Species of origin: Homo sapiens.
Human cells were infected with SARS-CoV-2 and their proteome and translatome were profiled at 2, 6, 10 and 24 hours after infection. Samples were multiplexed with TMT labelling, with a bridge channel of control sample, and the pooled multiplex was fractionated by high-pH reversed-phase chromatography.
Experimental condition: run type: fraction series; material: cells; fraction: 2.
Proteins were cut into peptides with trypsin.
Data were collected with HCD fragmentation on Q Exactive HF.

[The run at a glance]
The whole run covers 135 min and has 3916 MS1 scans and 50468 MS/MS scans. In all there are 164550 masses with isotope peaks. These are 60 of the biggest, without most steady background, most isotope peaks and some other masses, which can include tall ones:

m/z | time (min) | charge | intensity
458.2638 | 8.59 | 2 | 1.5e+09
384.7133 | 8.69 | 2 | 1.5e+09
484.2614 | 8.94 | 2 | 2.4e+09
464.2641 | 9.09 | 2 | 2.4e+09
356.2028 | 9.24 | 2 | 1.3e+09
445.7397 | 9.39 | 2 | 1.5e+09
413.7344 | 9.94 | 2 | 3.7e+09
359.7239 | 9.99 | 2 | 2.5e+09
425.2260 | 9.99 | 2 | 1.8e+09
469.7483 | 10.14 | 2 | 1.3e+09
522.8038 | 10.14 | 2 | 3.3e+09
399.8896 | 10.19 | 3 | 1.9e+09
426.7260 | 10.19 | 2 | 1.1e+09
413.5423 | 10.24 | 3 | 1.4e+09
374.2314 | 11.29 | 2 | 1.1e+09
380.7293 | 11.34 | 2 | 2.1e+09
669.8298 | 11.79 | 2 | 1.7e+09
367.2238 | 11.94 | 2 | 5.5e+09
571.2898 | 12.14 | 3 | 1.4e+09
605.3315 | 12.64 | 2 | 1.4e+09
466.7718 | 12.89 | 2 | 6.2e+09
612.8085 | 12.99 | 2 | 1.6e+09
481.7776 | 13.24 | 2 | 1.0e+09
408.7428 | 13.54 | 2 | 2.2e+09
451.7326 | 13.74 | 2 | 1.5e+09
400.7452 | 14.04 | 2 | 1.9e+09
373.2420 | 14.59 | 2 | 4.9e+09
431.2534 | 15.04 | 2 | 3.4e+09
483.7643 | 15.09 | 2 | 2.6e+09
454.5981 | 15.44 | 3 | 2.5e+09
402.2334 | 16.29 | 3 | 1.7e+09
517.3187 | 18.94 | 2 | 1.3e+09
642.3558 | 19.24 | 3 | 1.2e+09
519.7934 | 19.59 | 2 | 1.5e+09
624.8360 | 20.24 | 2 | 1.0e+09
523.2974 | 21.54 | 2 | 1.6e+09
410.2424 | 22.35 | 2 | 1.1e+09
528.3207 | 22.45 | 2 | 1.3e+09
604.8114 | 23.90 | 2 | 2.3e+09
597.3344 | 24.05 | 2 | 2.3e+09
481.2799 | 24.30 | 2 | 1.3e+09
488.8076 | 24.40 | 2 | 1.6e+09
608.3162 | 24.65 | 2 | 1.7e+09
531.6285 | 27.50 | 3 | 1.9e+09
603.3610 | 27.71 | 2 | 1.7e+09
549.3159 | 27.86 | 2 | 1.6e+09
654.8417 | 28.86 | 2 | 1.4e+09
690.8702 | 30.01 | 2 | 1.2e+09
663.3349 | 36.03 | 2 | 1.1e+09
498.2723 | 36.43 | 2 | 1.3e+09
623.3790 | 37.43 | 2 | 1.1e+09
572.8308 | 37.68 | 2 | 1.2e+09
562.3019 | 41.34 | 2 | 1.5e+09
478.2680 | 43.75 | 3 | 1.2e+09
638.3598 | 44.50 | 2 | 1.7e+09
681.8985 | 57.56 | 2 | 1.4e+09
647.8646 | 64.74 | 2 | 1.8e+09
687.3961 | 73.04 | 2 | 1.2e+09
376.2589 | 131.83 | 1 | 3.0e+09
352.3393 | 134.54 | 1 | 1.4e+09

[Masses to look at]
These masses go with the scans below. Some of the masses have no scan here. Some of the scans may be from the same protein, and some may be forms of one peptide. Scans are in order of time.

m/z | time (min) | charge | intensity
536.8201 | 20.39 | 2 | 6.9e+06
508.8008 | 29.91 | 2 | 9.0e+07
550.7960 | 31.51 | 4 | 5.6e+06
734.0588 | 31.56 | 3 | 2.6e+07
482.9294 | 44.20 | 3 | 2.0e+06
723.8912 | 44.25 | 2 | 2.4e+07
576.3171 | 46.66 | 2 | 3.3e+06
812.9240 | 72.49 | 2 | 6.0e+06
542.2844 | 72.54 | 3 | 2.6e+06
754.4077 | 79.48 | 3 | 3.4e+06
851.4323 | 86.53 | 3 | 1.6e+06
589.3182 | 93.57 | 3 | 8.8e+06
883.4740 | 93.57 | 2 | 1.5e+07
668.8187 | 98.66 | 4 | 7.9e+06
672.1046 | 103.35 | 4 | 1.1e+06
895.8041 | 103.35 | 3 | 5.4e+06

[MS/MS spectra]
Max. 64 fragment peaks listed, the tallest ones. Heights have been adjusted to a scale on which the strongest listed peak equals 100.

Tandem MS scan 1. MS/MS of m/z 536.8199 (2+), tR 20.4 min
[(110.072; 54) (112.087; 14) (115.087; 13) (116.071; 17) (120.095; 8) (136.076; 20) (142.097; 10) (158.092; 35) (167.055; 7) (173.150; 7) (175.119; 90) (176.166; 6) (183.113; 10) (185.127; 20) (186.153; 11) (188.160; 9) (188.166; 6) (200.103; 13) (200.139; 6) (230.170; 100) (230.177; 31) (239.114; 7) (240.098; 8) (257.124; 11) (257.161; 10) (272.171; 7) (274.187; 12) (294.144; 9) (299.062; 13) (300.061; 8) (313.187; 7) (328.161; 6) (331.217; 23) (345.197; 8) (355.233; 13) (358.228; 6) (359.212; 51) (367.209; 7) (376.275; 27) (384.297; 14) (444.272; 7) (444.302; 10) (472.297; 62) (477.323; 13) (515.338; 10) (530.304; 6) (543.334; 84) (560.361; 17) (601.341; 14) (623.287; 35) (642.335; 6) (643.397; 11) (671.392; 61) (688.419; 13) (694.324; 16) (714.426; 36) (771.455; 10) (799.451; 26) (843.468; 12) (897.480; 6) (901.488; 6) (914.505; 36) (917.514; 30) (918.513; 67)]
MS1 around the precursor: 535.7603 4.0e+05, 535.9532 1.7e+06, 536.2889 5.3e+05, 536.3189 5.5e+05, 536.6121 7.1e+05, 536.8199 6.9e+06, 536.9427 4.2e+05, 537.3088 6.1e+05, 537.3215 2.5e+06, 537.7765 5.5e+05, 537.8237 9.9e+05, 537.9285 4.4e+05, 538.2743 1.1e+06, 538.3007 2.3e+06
Interpreted peaks:
- 175.119: y1 +R
- 274.187: y2 +V
- 530.304: y4 +QQ
- 601.341: y5 +A
- 714.426: y6 +L
- 359.212: b1 +[TMT6plex]-E
- 472.297: b2 +L
- 543.334: b3 +A
- 671.392: b4 +Q
- 799.451: b5 +Q
- 158.092: y1-NH3
- 257.161: y2-NH3
- 331.217: a1
- 444.302: a2
- 515.338: a3
- 643.397: a4
- 771.455: a5
- 313.187: int. LAQ
- 328.161: int. AQQ
- 112.087: imm. R-NH3
- 230.170: tag ion
Potential peptides:
#1 [TMT6plex]-ELAQQVR (prob. 0.99)

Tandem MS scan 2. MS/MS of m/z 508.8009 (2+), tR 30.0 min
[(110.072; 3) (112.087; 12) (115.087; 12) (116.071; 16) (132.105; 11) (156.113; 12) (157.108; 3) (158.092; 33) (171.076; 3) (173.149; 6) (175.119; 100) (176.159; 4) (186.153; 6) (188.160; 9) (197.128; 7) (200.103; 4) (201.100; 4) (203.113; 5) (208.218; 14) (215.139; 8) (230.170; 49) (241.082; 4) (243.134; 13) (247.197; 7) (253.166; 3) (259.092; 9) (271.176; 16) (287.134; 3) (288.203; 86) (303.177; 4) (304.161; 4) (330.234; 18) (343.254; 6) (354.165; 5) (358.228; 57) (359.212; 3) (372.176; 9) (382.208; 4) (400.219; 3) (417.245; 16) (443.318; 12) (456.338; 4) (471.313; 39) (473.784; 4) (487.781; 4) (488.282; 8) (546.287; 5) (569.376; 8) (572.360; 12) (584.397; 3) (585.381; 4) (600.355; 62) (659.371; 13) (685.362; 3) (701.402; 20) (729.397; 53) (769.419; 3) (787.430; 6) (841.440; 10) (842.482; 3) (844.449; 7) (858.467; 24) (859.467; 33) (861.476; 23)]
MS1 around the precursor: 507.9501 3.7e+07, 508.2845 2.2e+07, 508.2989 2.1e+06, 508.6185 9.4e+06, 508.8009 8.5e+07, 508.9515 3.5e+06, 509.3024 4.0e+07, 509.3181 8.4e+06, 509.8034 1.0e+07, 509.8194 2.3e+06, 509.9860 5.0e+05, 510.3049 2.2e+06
Interpreted peaks:
- 175.119: y1 +R
- 304.161: y2 +E
- 417.245: y3 +L
- 546.287: y4 +E
- 659.371: y5 +I
- 358.228: b2 +[TMT6plex]-AG
- 471.313: b3 +I
- 600.355: b4 +E
- 842.482: b6 +LE
- 157.108: y1-H2O
- 158.092: y1-NH3
- 287.134: y2-NH3
- 400.219: y3-NH3
- 330.234: a2
- 443.318: a3
- 572.360: a4
- 354.165: int. ELE-H2O
- 372.176: int. ELE
- 112.087: imm. R-NH3
- 230.170: tag ion
Potential peptides:
#1 [TMT6plex]-AGIELER (prob. 0.45)
#2 [TMT6plex]-AGLELER (prob. 0.45)

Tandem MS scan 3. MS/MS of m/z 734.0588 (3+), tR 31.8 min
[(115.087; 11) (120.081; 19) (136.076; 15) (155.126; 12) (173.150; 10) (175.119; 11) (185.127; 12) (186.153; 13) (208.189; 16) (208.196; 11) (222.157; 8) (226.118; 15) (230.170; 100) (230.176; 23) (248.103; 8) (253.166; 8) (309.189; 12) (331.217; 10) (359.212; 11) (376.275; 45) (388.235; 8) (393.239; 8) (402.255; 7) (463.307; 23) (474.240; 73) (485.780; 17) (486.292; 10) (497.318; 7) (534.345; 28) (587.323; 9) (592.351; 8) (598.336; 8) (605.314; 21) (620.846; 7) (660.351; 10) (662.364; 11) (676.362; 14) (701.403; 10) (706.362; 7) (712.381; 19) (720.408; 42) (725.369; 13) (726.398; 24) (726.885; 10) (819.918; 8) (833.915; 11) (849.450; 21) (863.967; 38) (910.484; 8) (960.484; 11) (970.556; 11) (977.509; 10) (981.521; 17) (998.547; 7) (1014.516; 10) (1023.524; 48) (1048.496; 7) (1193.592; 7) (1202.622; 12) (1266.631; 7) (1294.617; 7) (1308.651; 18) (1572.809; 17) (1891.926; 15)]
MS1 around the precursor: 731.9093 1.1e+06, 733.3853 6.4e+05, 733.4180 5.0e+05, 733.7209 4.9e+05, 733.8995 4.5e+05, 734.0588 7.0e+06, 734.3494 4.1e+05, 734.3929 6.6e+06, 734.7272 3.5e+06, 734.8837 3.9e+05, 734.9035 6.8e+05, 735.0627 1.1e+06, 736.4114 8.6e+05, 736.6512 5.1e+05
Interpreted peaks:
- 376.275: y1 +K[TMT6plex]
- 463.307: y2 +S
- 534.345: y3 +A
- 720.408: y5 +GE
- 849.450: y6 +E
- 977.509: y7 +Q
- 1202.622: y9 +PQ
- 863.967: y14++
- 359.212: b1 +[TMT6plex]-E
- 474.240: b2 +D
- 587.323: b3 +L
- 998.547: b7
- 676.362: b10++ +PQQ
- 833.915: b13++ +EGE
- 960.484: y7-NH3
- 726.398: b4-NH3
- 910.484: b6-NH3
- 981.521: b7-NH3
- 331.217: a1
- 970.556: a7
- 230.170: tag ion
Potential peptides:
#1 [TMT6plex]-EDLRPSAPQQEGEASK[TMT6plex] (prob. 0.99)

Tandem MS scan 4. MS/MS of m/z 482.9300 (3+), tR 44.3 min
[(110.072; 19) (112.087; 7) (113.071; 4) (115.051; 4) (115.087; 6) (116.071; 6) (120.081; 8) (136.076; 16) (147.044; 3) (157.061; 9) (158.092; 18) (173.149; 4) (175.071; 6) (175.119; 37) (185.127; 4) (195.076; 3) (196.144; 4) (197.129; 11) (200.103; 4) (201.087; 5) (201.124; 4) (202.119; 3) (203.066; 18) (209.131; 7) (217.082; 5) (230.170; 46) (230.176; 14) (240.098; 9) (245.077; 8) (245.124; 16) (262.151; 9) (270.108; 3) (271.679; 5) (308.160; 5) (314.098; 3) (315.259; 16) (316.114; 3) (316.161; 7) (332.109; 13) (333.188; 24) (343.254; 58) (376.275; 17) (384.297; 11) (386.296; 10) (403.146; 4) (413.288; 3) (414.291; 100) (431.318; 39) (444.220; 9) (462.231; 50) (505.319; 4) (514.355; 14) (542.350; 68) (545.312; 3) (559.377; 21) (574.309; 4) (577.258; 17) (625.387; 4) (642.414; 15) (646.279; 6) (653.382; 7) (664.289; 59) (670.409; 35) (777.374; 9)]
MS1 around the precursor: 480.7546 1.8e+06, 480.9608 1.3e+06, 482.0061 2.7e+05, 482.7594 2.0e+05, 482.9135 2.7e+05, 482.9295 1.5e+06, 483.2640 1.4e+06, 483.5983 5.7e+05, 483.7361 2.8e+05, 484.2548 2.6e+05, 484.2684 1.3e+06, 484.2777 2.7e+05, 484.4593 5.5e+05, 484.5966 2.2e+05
Interpreted peaks:
- 175.119: y1 +R
- 262.151: y2 +S
- 333.188: y3 +A
- 462.231: y4 +E
- 577.258: y5 +D
- 664.289: y6 +S
- 777.374: y7 +I
- 343.254: b1 +[TMT6plex]-L
- 414.291: b2 +A
- 542.350: b3 +Q
- 670.409: b4 +Q
- 158.092: y1-NH3
- 245.124: y2-NH3
- 316.161: y3-NH3
- 444.220: y4-H2O
- 646.279: y6-H2O
- 653.382: b4-NH3
- 315.259: a1
- 386.296: a2
- 514.355: a3
- 642.414: a4
- 175.071: int. SD-CO
- 200.103: int. AQ
- 201.087: int. EA
- 201.124: int. IS
- 203.066: int. SD
- 217.082: int. DE-CO
- 245.077: int. DE
- 314.098: int. SDE-H2O
- 316.114: int. DEA
- 332.109: int. SDE
- 403.146: int. SDEA
- 112.087: imm. R-NH3
- 230.170: tag ion
Potential peptides:
#1 [TMT6plex]-LAQQISDEASR (prob. 0.99)

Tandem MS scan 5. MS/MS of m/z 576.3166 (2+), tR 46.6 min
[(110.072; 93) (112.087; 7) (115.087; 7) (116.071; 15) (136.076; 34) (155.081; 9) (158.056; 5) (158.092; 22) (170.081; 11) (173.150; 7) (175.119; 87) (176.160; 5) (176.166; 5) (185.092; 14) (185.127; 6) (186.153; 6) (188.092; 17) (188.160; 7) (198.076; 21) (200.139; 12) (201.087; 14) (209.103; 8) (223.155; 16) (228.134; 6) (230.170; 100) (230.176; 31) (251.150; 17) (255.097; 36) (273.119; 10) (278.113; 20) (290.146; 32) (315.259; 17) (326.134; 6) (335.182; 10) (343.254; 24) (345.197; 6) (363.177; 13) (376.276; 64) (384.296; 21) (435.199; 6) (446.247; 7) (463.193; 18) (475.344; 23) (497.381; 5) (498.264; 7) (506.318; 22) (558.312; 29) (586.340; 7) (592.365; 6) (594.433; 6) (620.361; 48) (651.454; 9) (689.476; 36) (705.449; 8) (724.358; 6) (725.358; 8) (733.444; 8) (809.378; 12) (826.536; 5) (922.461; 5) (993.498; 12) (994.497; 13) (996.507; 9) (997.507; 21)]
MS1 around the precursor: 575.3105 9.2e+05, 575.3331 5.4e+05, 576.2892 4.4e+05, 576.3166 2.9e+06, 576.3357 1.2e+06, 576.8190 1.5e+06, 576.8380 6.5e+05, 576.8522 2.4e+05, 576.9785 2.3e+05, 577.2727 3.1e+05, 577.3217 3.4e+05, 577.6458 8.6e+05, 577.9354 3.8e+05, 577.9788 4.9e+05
Interpreted peaks:
- 175.119: y1 +R
- 290.146: y2 +D
- 809.378: y6
- 343.254: b1 +[TMT6plex]-I
- 506.318: b2 +Y
- 620.361: b3 +N
- 733.444: b4 +I
- 158.092: y1-NH3
- 273.119: y2-NH3
- 315.259: a1
- 592.365: a3
- 705.449: a4
- 112.087: imm. R-NH3
- 136.076: imm. Y
- 230.170: tag ion
Potential peptides:
#1 [TMT6plex]-IYNIEDR (prob. 0.99)

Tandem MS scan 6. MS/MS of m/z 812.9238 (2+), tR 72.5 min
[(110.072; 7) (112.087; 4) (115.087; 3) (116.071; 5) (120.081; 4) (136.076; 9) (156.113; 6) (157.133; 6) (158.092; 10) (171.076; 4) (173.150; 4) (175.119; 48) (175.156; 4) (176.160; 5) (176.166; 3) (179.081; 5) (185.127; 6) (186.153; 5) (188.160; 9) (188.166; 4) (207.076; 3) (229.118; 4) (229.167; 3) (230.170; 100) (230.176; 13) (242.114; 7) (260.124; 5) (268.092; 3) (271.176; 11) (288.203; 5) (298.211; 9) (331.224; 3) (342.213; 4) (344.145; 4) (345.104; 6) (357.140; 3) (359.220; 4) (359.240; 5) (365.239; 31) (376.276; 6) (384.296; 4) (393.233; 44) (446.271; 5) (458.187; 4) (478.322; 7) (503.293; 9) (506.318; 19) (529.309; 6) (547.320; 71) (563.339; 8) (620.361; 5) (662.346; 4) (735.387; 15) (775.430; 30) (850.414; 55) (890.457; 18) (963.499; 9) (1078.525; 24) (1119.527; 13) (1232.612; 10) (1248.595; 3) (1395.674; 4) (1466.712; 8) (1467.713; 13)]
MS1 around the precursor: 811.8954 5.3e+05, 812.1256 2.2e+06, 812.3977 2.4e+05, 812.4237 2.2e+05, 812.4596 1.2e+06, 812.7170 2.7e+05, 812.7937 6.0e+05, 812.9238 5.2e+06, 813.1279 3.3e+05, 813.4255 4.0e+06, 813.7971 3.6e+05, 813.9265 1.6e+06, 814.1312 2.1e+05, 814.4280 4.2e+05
Interpreted peaks:
- 175.119: y1 +R
- 288.203: y2 +I
- 359.240: y3 +A
- 446.271: y4 +S
- 547.320: y5 +T
- 662.346: y6 +D
- 775.430: y7 +L
- 890.457: y8 +D
- 1119.527: y11 +GGD
- 1232.612: y12 +L
- 393.233: b1 +[TMT6plex]-Y
- 506.318: b2 +L
- 563.339: b3 +G
- 620.361: b4 +G
- 735.387: b5 +D
- 850.414: b6 +D
- 963.499: b7 +L
- 1078.525: b8 +D
- 158.092: y1-NH3
- 271.176: y2-NH3
- 342.213: y3-NH3
- 529.309: y5-H2O
- 1248.595: b10-H2O
- 365.239: a1
- 478.322: a2
- 157.133: int. AI-CO
- 185.127: int. AI
- 229.118: int. DL
- 242.114: int. TSA-H2O
- 260.124: int. TSA
- 344.145: int. DDL
- 345.104: int. GGDD
- 112.087: imm. R-NH3
- 136.076: imm. Y
- 230.170: tag ion
Potential peptides:
#1 [TMT6plex]-YLGGDDLDTSAIR (prob. 0.99)

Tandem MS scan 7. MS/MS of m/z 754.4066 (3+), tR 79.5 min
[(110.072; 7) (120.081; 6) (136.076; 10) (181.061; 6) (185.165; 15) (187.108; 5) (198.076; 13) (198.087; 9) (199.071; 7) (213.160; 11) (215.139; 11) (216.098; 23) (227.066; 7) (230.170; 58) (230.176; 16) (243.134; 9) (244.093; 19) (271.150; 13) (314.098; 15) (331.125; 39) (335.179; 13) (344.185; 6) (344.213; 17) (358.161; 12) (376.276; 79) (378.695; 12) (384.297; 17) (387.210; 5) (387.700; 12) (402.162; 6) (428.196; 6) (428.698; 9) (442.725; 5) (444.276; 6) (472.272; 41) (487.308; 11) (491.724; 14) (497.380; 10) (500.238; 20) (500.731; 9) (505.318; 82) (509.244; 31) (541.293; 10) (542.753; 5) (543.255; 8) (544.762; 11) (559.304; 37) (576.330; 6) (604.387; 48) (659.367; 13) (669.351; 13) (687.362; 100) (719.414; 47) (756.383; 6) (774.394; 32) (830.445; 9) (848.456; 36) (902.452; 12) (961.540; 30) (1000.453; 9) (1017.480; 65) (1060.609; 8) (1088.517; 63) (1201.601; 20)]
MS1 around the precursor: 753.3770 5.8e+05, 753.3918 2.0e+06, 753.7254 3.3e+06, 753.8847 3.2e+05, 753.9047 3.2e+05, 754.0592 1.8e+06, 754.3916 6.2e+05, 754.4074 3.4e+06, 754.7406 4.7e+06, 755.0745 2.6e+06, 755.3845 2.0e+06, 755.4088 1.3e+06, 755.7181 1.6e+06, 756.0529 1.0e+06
Interpreted peaks:
- 376.276: y1 +K[TMT6plex]
- 505.318: y2 +E
- 604.387: y3 +V
- 719.414: y4 +D
- 848.456: y5 +E
- 961.540: y6 +L
- 1060.609: y7 +V
- 344.213: b1 +[TMT6plex]-N
- 472.272: b2 +Q
- 559.304: b3 +S
- 687.362: b4 +Q
- 774.394: b5 +S
- 902.452: b6 +Q
- 1017.480: b7 +D
- 1088.517: b8 +A
- 1201.601: b9 +L
- 487.308: y2-H2O
- 830.445: y5-H2O
- 541.293: b3-H2O
- 669.351: b4-H2O
- 756.383: b5-H2O
- 1000.453: b7-NH3
- 444.276: a2
- 659.367: a4
- 185.165: int. LV-CO
- 198.087: int. QS-H2O
- 213.160: int. LV
- 215.139: int. LE-CO
- 216.098: int. QS
- 243.134: int. LE
- 244.093: int. QD
- 331.125: int. SQD
- 358.161: int. LED
- 402.162: int. SQDA
- 230.170: tag ion
Potential peptides:
#1 [TMT6plex]-NQSQSQDALVLEDVEK[TMT6plex] (prob. 0.99)

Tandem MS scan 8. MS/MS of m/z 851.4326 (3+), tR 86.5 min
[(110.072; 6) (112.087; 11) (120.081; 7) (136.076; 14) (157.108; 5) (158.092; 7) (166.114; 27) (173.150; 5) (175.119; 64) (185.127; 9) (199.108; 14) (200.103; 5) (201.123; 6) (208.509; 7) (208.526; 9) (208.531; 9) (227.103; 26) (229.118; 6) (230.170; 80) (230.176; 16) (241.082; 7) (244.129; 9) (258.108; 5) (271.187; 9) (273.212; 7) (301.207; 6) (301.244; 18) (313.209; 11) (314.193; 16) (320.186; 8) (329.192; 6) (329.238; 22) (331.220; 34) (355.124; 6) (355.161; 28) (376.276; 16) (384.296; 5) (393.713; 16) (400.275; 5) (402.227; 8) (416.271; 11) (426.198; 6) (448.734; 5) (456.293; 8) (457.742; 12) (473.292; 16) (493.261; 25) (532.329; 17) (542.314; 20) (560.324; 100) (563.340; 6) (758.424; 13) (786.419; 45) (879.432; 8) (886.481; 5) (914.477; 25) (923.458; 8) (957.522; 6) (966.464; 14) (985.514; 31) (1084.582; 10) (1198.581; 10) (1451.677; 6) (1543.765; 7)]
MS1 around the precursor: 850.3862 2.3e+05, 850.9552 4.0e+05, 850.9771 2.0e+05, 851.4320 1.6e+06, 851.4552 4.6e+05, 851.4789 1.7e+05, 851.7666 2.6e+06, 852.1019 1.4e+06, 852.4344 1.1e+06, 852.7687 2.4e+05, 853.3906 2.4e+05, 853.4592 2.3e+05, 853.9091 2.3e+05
Interpreted peaks:
- 175.119: y1 +R
- 331.220: y2 +R
- 166.114: y2++
- 448.734: y7++
- 329.238: b1 +[TMT6plex]-V
- 416.271: b2 +S
- 473.292: b3 +G
- 560.324: b4 +S
- 786.419: b6 +PE
- 914.477: b7 +Q
- 985.514: b8 +A
- 1084.582: b9 +V
- 157.108: y1-H2O
- 158.092: y1-NH3
- 313.209: y2-H2O
- 314.193: y2-NH3
- 879.432: y7-NH3
- 966.464: y8-NH3
- 1451.677: y12-NH3
- 542.314: b4-H2O
- 301.244: a1
- 532.329: a4
- 758.424: a6
- 886.481: a7
- 957.522: a8
- 199.108: int. PE-CO
- 200.103: int. QA
- 201.123: int. LS
- 227.103: int. PE
- 229.118: int. VE
- 258.108: int. EQ
- 355.161: int. PEQ
- 426.198: int. PEQA
- 112.087: imm. R-NH3
- 136.076: imm. Y
- 230.170: tag ion
Potential peptides:
#1 [TMT6plex]-VSGSPEQAVEENLSSYSLDRR (prob. 0.99)

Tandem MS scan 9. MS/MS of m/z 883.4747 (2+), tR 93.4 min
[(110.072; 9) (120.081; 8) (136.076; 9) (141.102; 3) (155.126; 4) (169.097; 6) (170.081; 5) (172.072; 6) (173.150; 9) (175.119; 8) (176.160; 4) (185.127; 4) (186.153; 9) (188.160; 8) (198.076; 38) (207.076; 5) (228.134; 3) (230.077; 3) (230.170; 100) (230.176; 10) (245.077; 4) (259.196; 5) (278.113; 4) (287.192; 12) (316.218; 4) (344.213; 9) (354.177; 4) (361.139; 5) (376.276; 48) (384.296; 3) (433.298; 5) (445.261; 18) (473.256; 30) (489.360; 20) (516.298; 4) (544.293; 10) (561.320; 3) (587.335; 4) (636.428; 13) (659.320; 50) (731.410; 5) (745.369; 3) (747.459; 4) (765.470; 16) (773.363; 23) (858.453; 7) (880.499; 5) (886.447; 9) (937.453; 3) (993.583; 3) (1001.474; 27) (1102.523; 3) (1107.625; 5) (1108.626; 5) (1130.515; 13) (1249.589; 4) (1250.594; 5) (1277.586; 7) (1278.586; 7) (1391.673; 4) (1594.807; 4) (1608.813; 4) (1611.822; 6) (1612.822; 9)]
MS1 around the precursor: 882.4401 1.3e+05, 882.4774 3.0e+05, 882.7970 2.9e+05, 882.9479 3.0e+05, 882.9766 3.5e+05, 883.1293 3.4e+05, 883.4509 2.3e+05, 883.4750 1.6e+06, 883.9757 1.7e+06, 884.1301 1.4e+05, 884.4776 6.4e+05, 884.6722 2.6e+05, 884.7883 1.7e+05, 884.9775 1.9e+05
Interpreted peaks:
- 376.276: y1 +K[TMT6plex]
- 489.360: y2 +L
- 636.428: y3 +F
- 765.470: y4 +E
- 880.499: y5 +D
- 993.583: y6 +L
- 1107.625: y7 +N
- 287.192: b1 +[TMT6plex]-G
- 344.213: b2 +G
- 473.256: b3 +E
- 544.293: b4 +A
- 659.320: b5 +D
- 773.363: b6 +N
- 886.447: b7 +L
- 1001.474: b8 +D
- 1130.515: b9 +E
- 1277.586: b10 +F
- 747.459: y4-H2O
- 259.196: a1
- 316.218: a2
- 445.261: a3
- 516.298: a4
- 745.369: a6
- 858.453: a7
- 1102.523: a9
- 1249.589: a10
- 228.134: int. NL
- 230.077: int. DN
- 245.077: int. DE
- 120.081: imm. F
- 230.170: tag ion
- 1108.626: y7 isotope
- 1250.594: a10 isotope
- 1278.586: b10 isotope
Potential peptides:
#1 [TMT6plex]-GGEADNLDEFLK[TMT6plex] (prob. 0.99)

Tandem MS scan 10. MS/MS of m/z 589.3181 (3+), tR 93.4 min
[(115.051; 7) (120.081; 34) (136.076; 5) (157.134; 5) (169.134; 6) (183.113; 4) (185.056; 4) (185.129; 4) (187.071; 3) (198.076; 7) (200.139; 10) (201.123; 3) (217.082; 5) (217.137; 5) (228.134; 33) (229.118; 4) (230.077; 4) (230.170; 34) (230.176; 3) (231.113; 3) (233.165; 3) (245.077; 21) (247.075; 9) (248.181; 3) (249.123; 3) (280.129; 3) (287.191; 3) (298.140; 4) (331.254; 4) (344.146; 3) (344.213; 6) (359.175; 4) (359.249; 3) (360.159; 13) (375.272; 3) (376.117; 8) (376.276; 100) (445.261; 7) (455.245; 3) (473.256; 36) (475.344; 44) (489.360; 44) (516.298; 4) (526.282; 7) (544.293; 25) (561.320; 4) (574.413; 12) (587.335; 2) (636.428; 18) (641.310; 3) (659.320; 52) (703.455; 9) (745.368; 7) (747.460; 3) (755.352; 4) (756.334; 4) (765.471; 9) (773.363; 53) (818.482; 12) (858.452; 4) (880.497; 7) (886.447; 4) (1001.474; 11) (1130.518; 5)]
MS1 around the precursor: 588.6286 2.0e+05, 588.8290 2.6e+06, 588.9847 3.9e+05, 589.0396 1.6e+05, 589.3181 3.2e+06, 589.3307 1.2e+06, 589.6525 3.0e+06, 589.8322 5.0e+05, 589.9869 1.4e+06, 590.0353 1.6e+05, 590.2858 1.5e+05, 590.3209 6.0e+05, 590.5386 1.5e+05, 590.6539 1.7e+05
Same neutral mass as scan 9, in a different charge state and at about the same time. Shared peaks include scan 9's b7, b8, b9, y1, y2, y3, y4 and y5.
Interpreted peaks:
- 376.276: y1 +K[TMT6plex]
- 489.360: y2 +L
- 636.428: y3 +F
- 765.471: y4 +E
- 880.497: y5 +D
- 287.191: b1 +[TMT6plex]-G
- 344.213: b2 +G
- 473.256: b3 +E
- 544.293: b4 +A
- 659.320: b5 +D
- 773.363: b6 +N
- 886.447: b7 +L
- 1001.474: b8 +D
- 1130.518: b9 +E
- 359.249: y1-NH3
- 747.460: y4-H2O
- 455.245: b3-H2O
- 526.282: b4-H2O
- 641.310: b5-H2O
- 755.352: b6-H2O
- 756.334: b6-NH3
- 445.261: a3
- 516.298: a4
- 745.368: a6
- 858.452: a7
- 187.071: int. GE
- 200.139: int. NL-CO
- 201.123: int. LD-CO
- 217.082: int. DE-CO
- 228.134: int. NL
- 229.118: int. LD
- 230.077: int. DN
- 245.077: int. DE
- 120.081: imm. F
- 230.170: tag ion
Potential peptides:
#1 [TMT6plex]-GGEADNLDEFLK[TMT6plex] (prob. 0.99)

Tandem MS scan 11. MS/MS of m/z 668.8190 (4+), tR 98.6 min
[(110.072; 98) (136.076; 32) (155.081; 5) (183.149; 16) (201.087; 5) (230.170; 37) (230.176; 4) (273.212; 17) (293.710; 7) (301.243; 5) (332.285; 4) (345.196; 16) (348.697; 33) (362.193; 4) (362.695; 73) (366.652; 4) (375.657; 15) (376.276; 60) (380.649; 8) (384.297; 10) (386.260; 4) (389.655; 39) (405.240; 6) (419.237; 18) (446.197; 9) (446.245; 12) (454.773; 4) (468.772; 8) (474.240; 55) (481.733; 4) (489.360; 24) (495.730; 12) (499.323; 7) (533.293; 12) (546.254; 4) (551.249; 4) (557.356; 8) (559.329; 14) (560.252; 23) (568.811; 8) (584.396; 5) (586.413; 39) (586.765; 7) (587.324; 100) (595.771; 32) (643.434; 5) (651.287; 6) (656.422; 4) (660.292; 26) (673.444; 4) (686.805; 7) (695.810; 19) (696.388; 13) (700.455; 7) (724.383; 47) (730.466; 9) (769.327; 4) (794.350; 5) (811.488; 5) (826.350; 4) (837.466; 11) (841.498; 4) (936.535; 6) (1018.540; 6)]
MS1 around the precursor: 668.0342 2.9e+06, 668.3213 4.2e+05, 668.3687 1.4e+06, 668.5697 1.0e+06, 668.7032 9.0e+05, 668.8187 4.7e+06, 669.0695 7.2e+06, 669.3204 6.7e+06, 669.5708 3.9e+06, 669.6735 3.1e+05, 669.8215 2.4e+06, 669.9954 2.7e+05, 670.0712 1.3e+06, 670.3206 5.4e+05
Interpreted peaks: nothing assigned
Potential peptides: no peptide assigned

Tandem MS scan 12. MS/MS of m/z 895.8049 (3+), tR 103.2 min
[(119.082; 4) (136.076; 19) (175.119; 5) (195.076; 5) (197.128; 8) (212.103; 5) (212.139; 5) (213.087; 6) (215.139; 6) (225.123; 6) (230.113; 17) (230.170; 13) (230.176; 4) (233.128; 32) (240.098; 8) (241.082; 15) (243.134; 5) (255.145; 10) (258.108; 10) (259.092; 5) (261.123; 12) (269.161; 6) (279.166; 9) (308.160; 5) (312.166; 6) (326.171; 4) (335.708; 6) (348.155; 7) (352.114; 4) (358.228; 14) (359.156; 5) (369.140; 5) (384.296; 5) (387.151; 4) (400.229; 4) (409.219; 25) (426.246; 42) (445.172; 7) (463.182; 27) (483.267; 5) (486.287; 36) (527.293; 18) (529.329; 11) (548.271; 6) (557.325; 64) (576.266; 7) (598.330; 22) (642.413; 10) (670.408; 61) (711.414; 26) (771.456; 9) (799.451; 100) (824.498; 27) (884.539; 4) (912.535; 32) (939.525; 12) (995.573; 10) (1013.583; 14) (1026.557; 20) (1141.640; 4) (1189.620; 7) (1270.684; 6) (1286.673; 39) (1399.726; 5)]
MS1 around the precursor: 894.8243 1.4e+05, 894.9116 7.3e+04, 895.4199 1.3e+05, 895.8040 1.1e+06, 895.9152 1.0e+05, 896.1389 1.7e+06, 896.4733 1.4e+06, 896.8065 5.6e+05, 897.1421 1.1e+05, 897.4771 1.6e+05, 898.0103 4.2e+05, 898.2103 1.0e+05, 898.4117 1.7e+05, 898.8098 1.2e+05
Interpreted peaks:
- 175.119: y1 +R
- 426.246: y4 +PGP
- 527.293: y5 +T
- 598.330: y6 +A
- 711.414: y7 +I
- 824.498: y8 +I
- 939.525: y9 +D
- 1026.557: y10 +S
- 1189.620: y11 +Y
- 1286.673: y12 +P
- 358.228: b1 +[TMT6plex]-Q
- 486.287: b2 +Q
- 557.325: b3 +A
- 670.408: b4 +I
- 799.451: b5 +E
- 912.535: b6 +L
- 1013.583: b7 +T
- 1141.640: b8 +Q
- 1270.684: b9 +E
- 1399.726: b10 +E
- 255.145: y2-NH3
- 312.166: y3-NH3
- 409.219: y4-NH3
- 995.573: b7-H2O
- 529.329: a3
- 642.413: a4
- 771.456: a5
- 884.539: a6
- 197.128: int. LT-H2O
- 212.103: int. TQ-H2O
- 215.139: int. LT
- 225.123: int. IE-H2O
- 230.113: int. TQ
- 233.128: int. PY-CO
- 240.098: int. QE-H2O
- 241.082: int. EE-H2O
- 243.134: int. IE
- 258.108: int. QE
- 259.092: int. EE
- 261.123: int. PY
- 348.155: int. PYS
- 359.156: int. TQE
- 369.140: int. QEE-H2O
- 387.151: int. QEE
- 463.182: int. PYSD
- 576.266: int. PYSDI
- 136.076: imm. Y
- 230.170: tag ion
Potential peptides:
#1 [TMT6plex]-QQAIELTQEEPYSDIIATPGPR (prob. 0.99)

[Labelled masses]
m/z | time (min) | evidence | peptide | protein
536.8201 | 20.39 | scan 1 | [TMT6plex]-ELAQQVR | DDX28
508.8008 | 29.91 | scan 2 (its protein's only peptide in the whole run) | [TMT6plex]-AGIELER (I or L uncertain) | VAMP5 (or a close relative) (rests on one peptide)
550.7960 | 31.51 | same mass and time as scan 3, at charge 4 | [TMT6plex]-EDLRPSAPQQEGEASK[TMT6plex] | SNCG
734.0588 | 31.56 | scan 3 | [TMT6plex]-EDLRPSAPQQEGEASK[TMT6plex] | SNCG
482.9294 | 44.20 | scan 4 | [TMT6plex]-LAQQISDEASR | USP9X
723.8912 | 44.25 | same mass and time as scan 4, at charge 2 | [TMT6plex]-LAQQISDEASR | USP9X
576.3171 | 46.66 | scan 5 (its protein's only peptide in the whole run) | [TMT6plex]-IYNIEDR | KDM2A (rests on one peptide)
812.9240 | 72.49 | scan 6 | [TMT6plex]-YLGGDDLDTSAIR | ABCC2
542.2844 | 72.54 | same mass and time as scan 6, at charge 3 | [TMT6plex]-YLGGDDLDTSAIR | ABCC2
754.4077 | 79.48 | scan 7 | [TMT6plex]-NQSQSQDALVLEDVEK[TMT6plex] | ABCC2
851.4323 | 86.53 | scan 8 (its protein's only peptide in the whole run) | [TMT6plex]-VSGSPEQAVEENLSSYSLDRR | TACC3 (rests on one peptide)
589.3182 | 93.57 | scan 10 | [TMT6plex]-GGEADNLDEFLK[TMT6plex] | RAD21
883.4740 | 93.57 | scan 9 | [TMT6plex]-GGEADNLDEFLK[TMT6plex] | RAD21
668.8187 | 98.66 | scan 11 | no label | -
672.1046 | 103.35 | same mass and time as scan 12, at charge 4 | [TMT6plex]-QQAIELTQEEPYSDIIATPGPR | RAD21
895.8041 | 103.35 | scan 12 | [TMT6plex]-QQAIELTQEEPYSDIIATPGPR | RAD21

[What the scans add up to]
- Scans 6 and 7: 2 peptides of ATP-binding cassette sub-family C member 2 (ABCC2, Q92887). These scans cover residues 279-294 and 616-628 of its 1545 residues.
- Scans 9, 10 and 12: 2 peptides of Double-strand-break repair protein rad21 homolog (RAD21, O60216). These scans cover residues 407-418 and 606-627 of its 631 residues.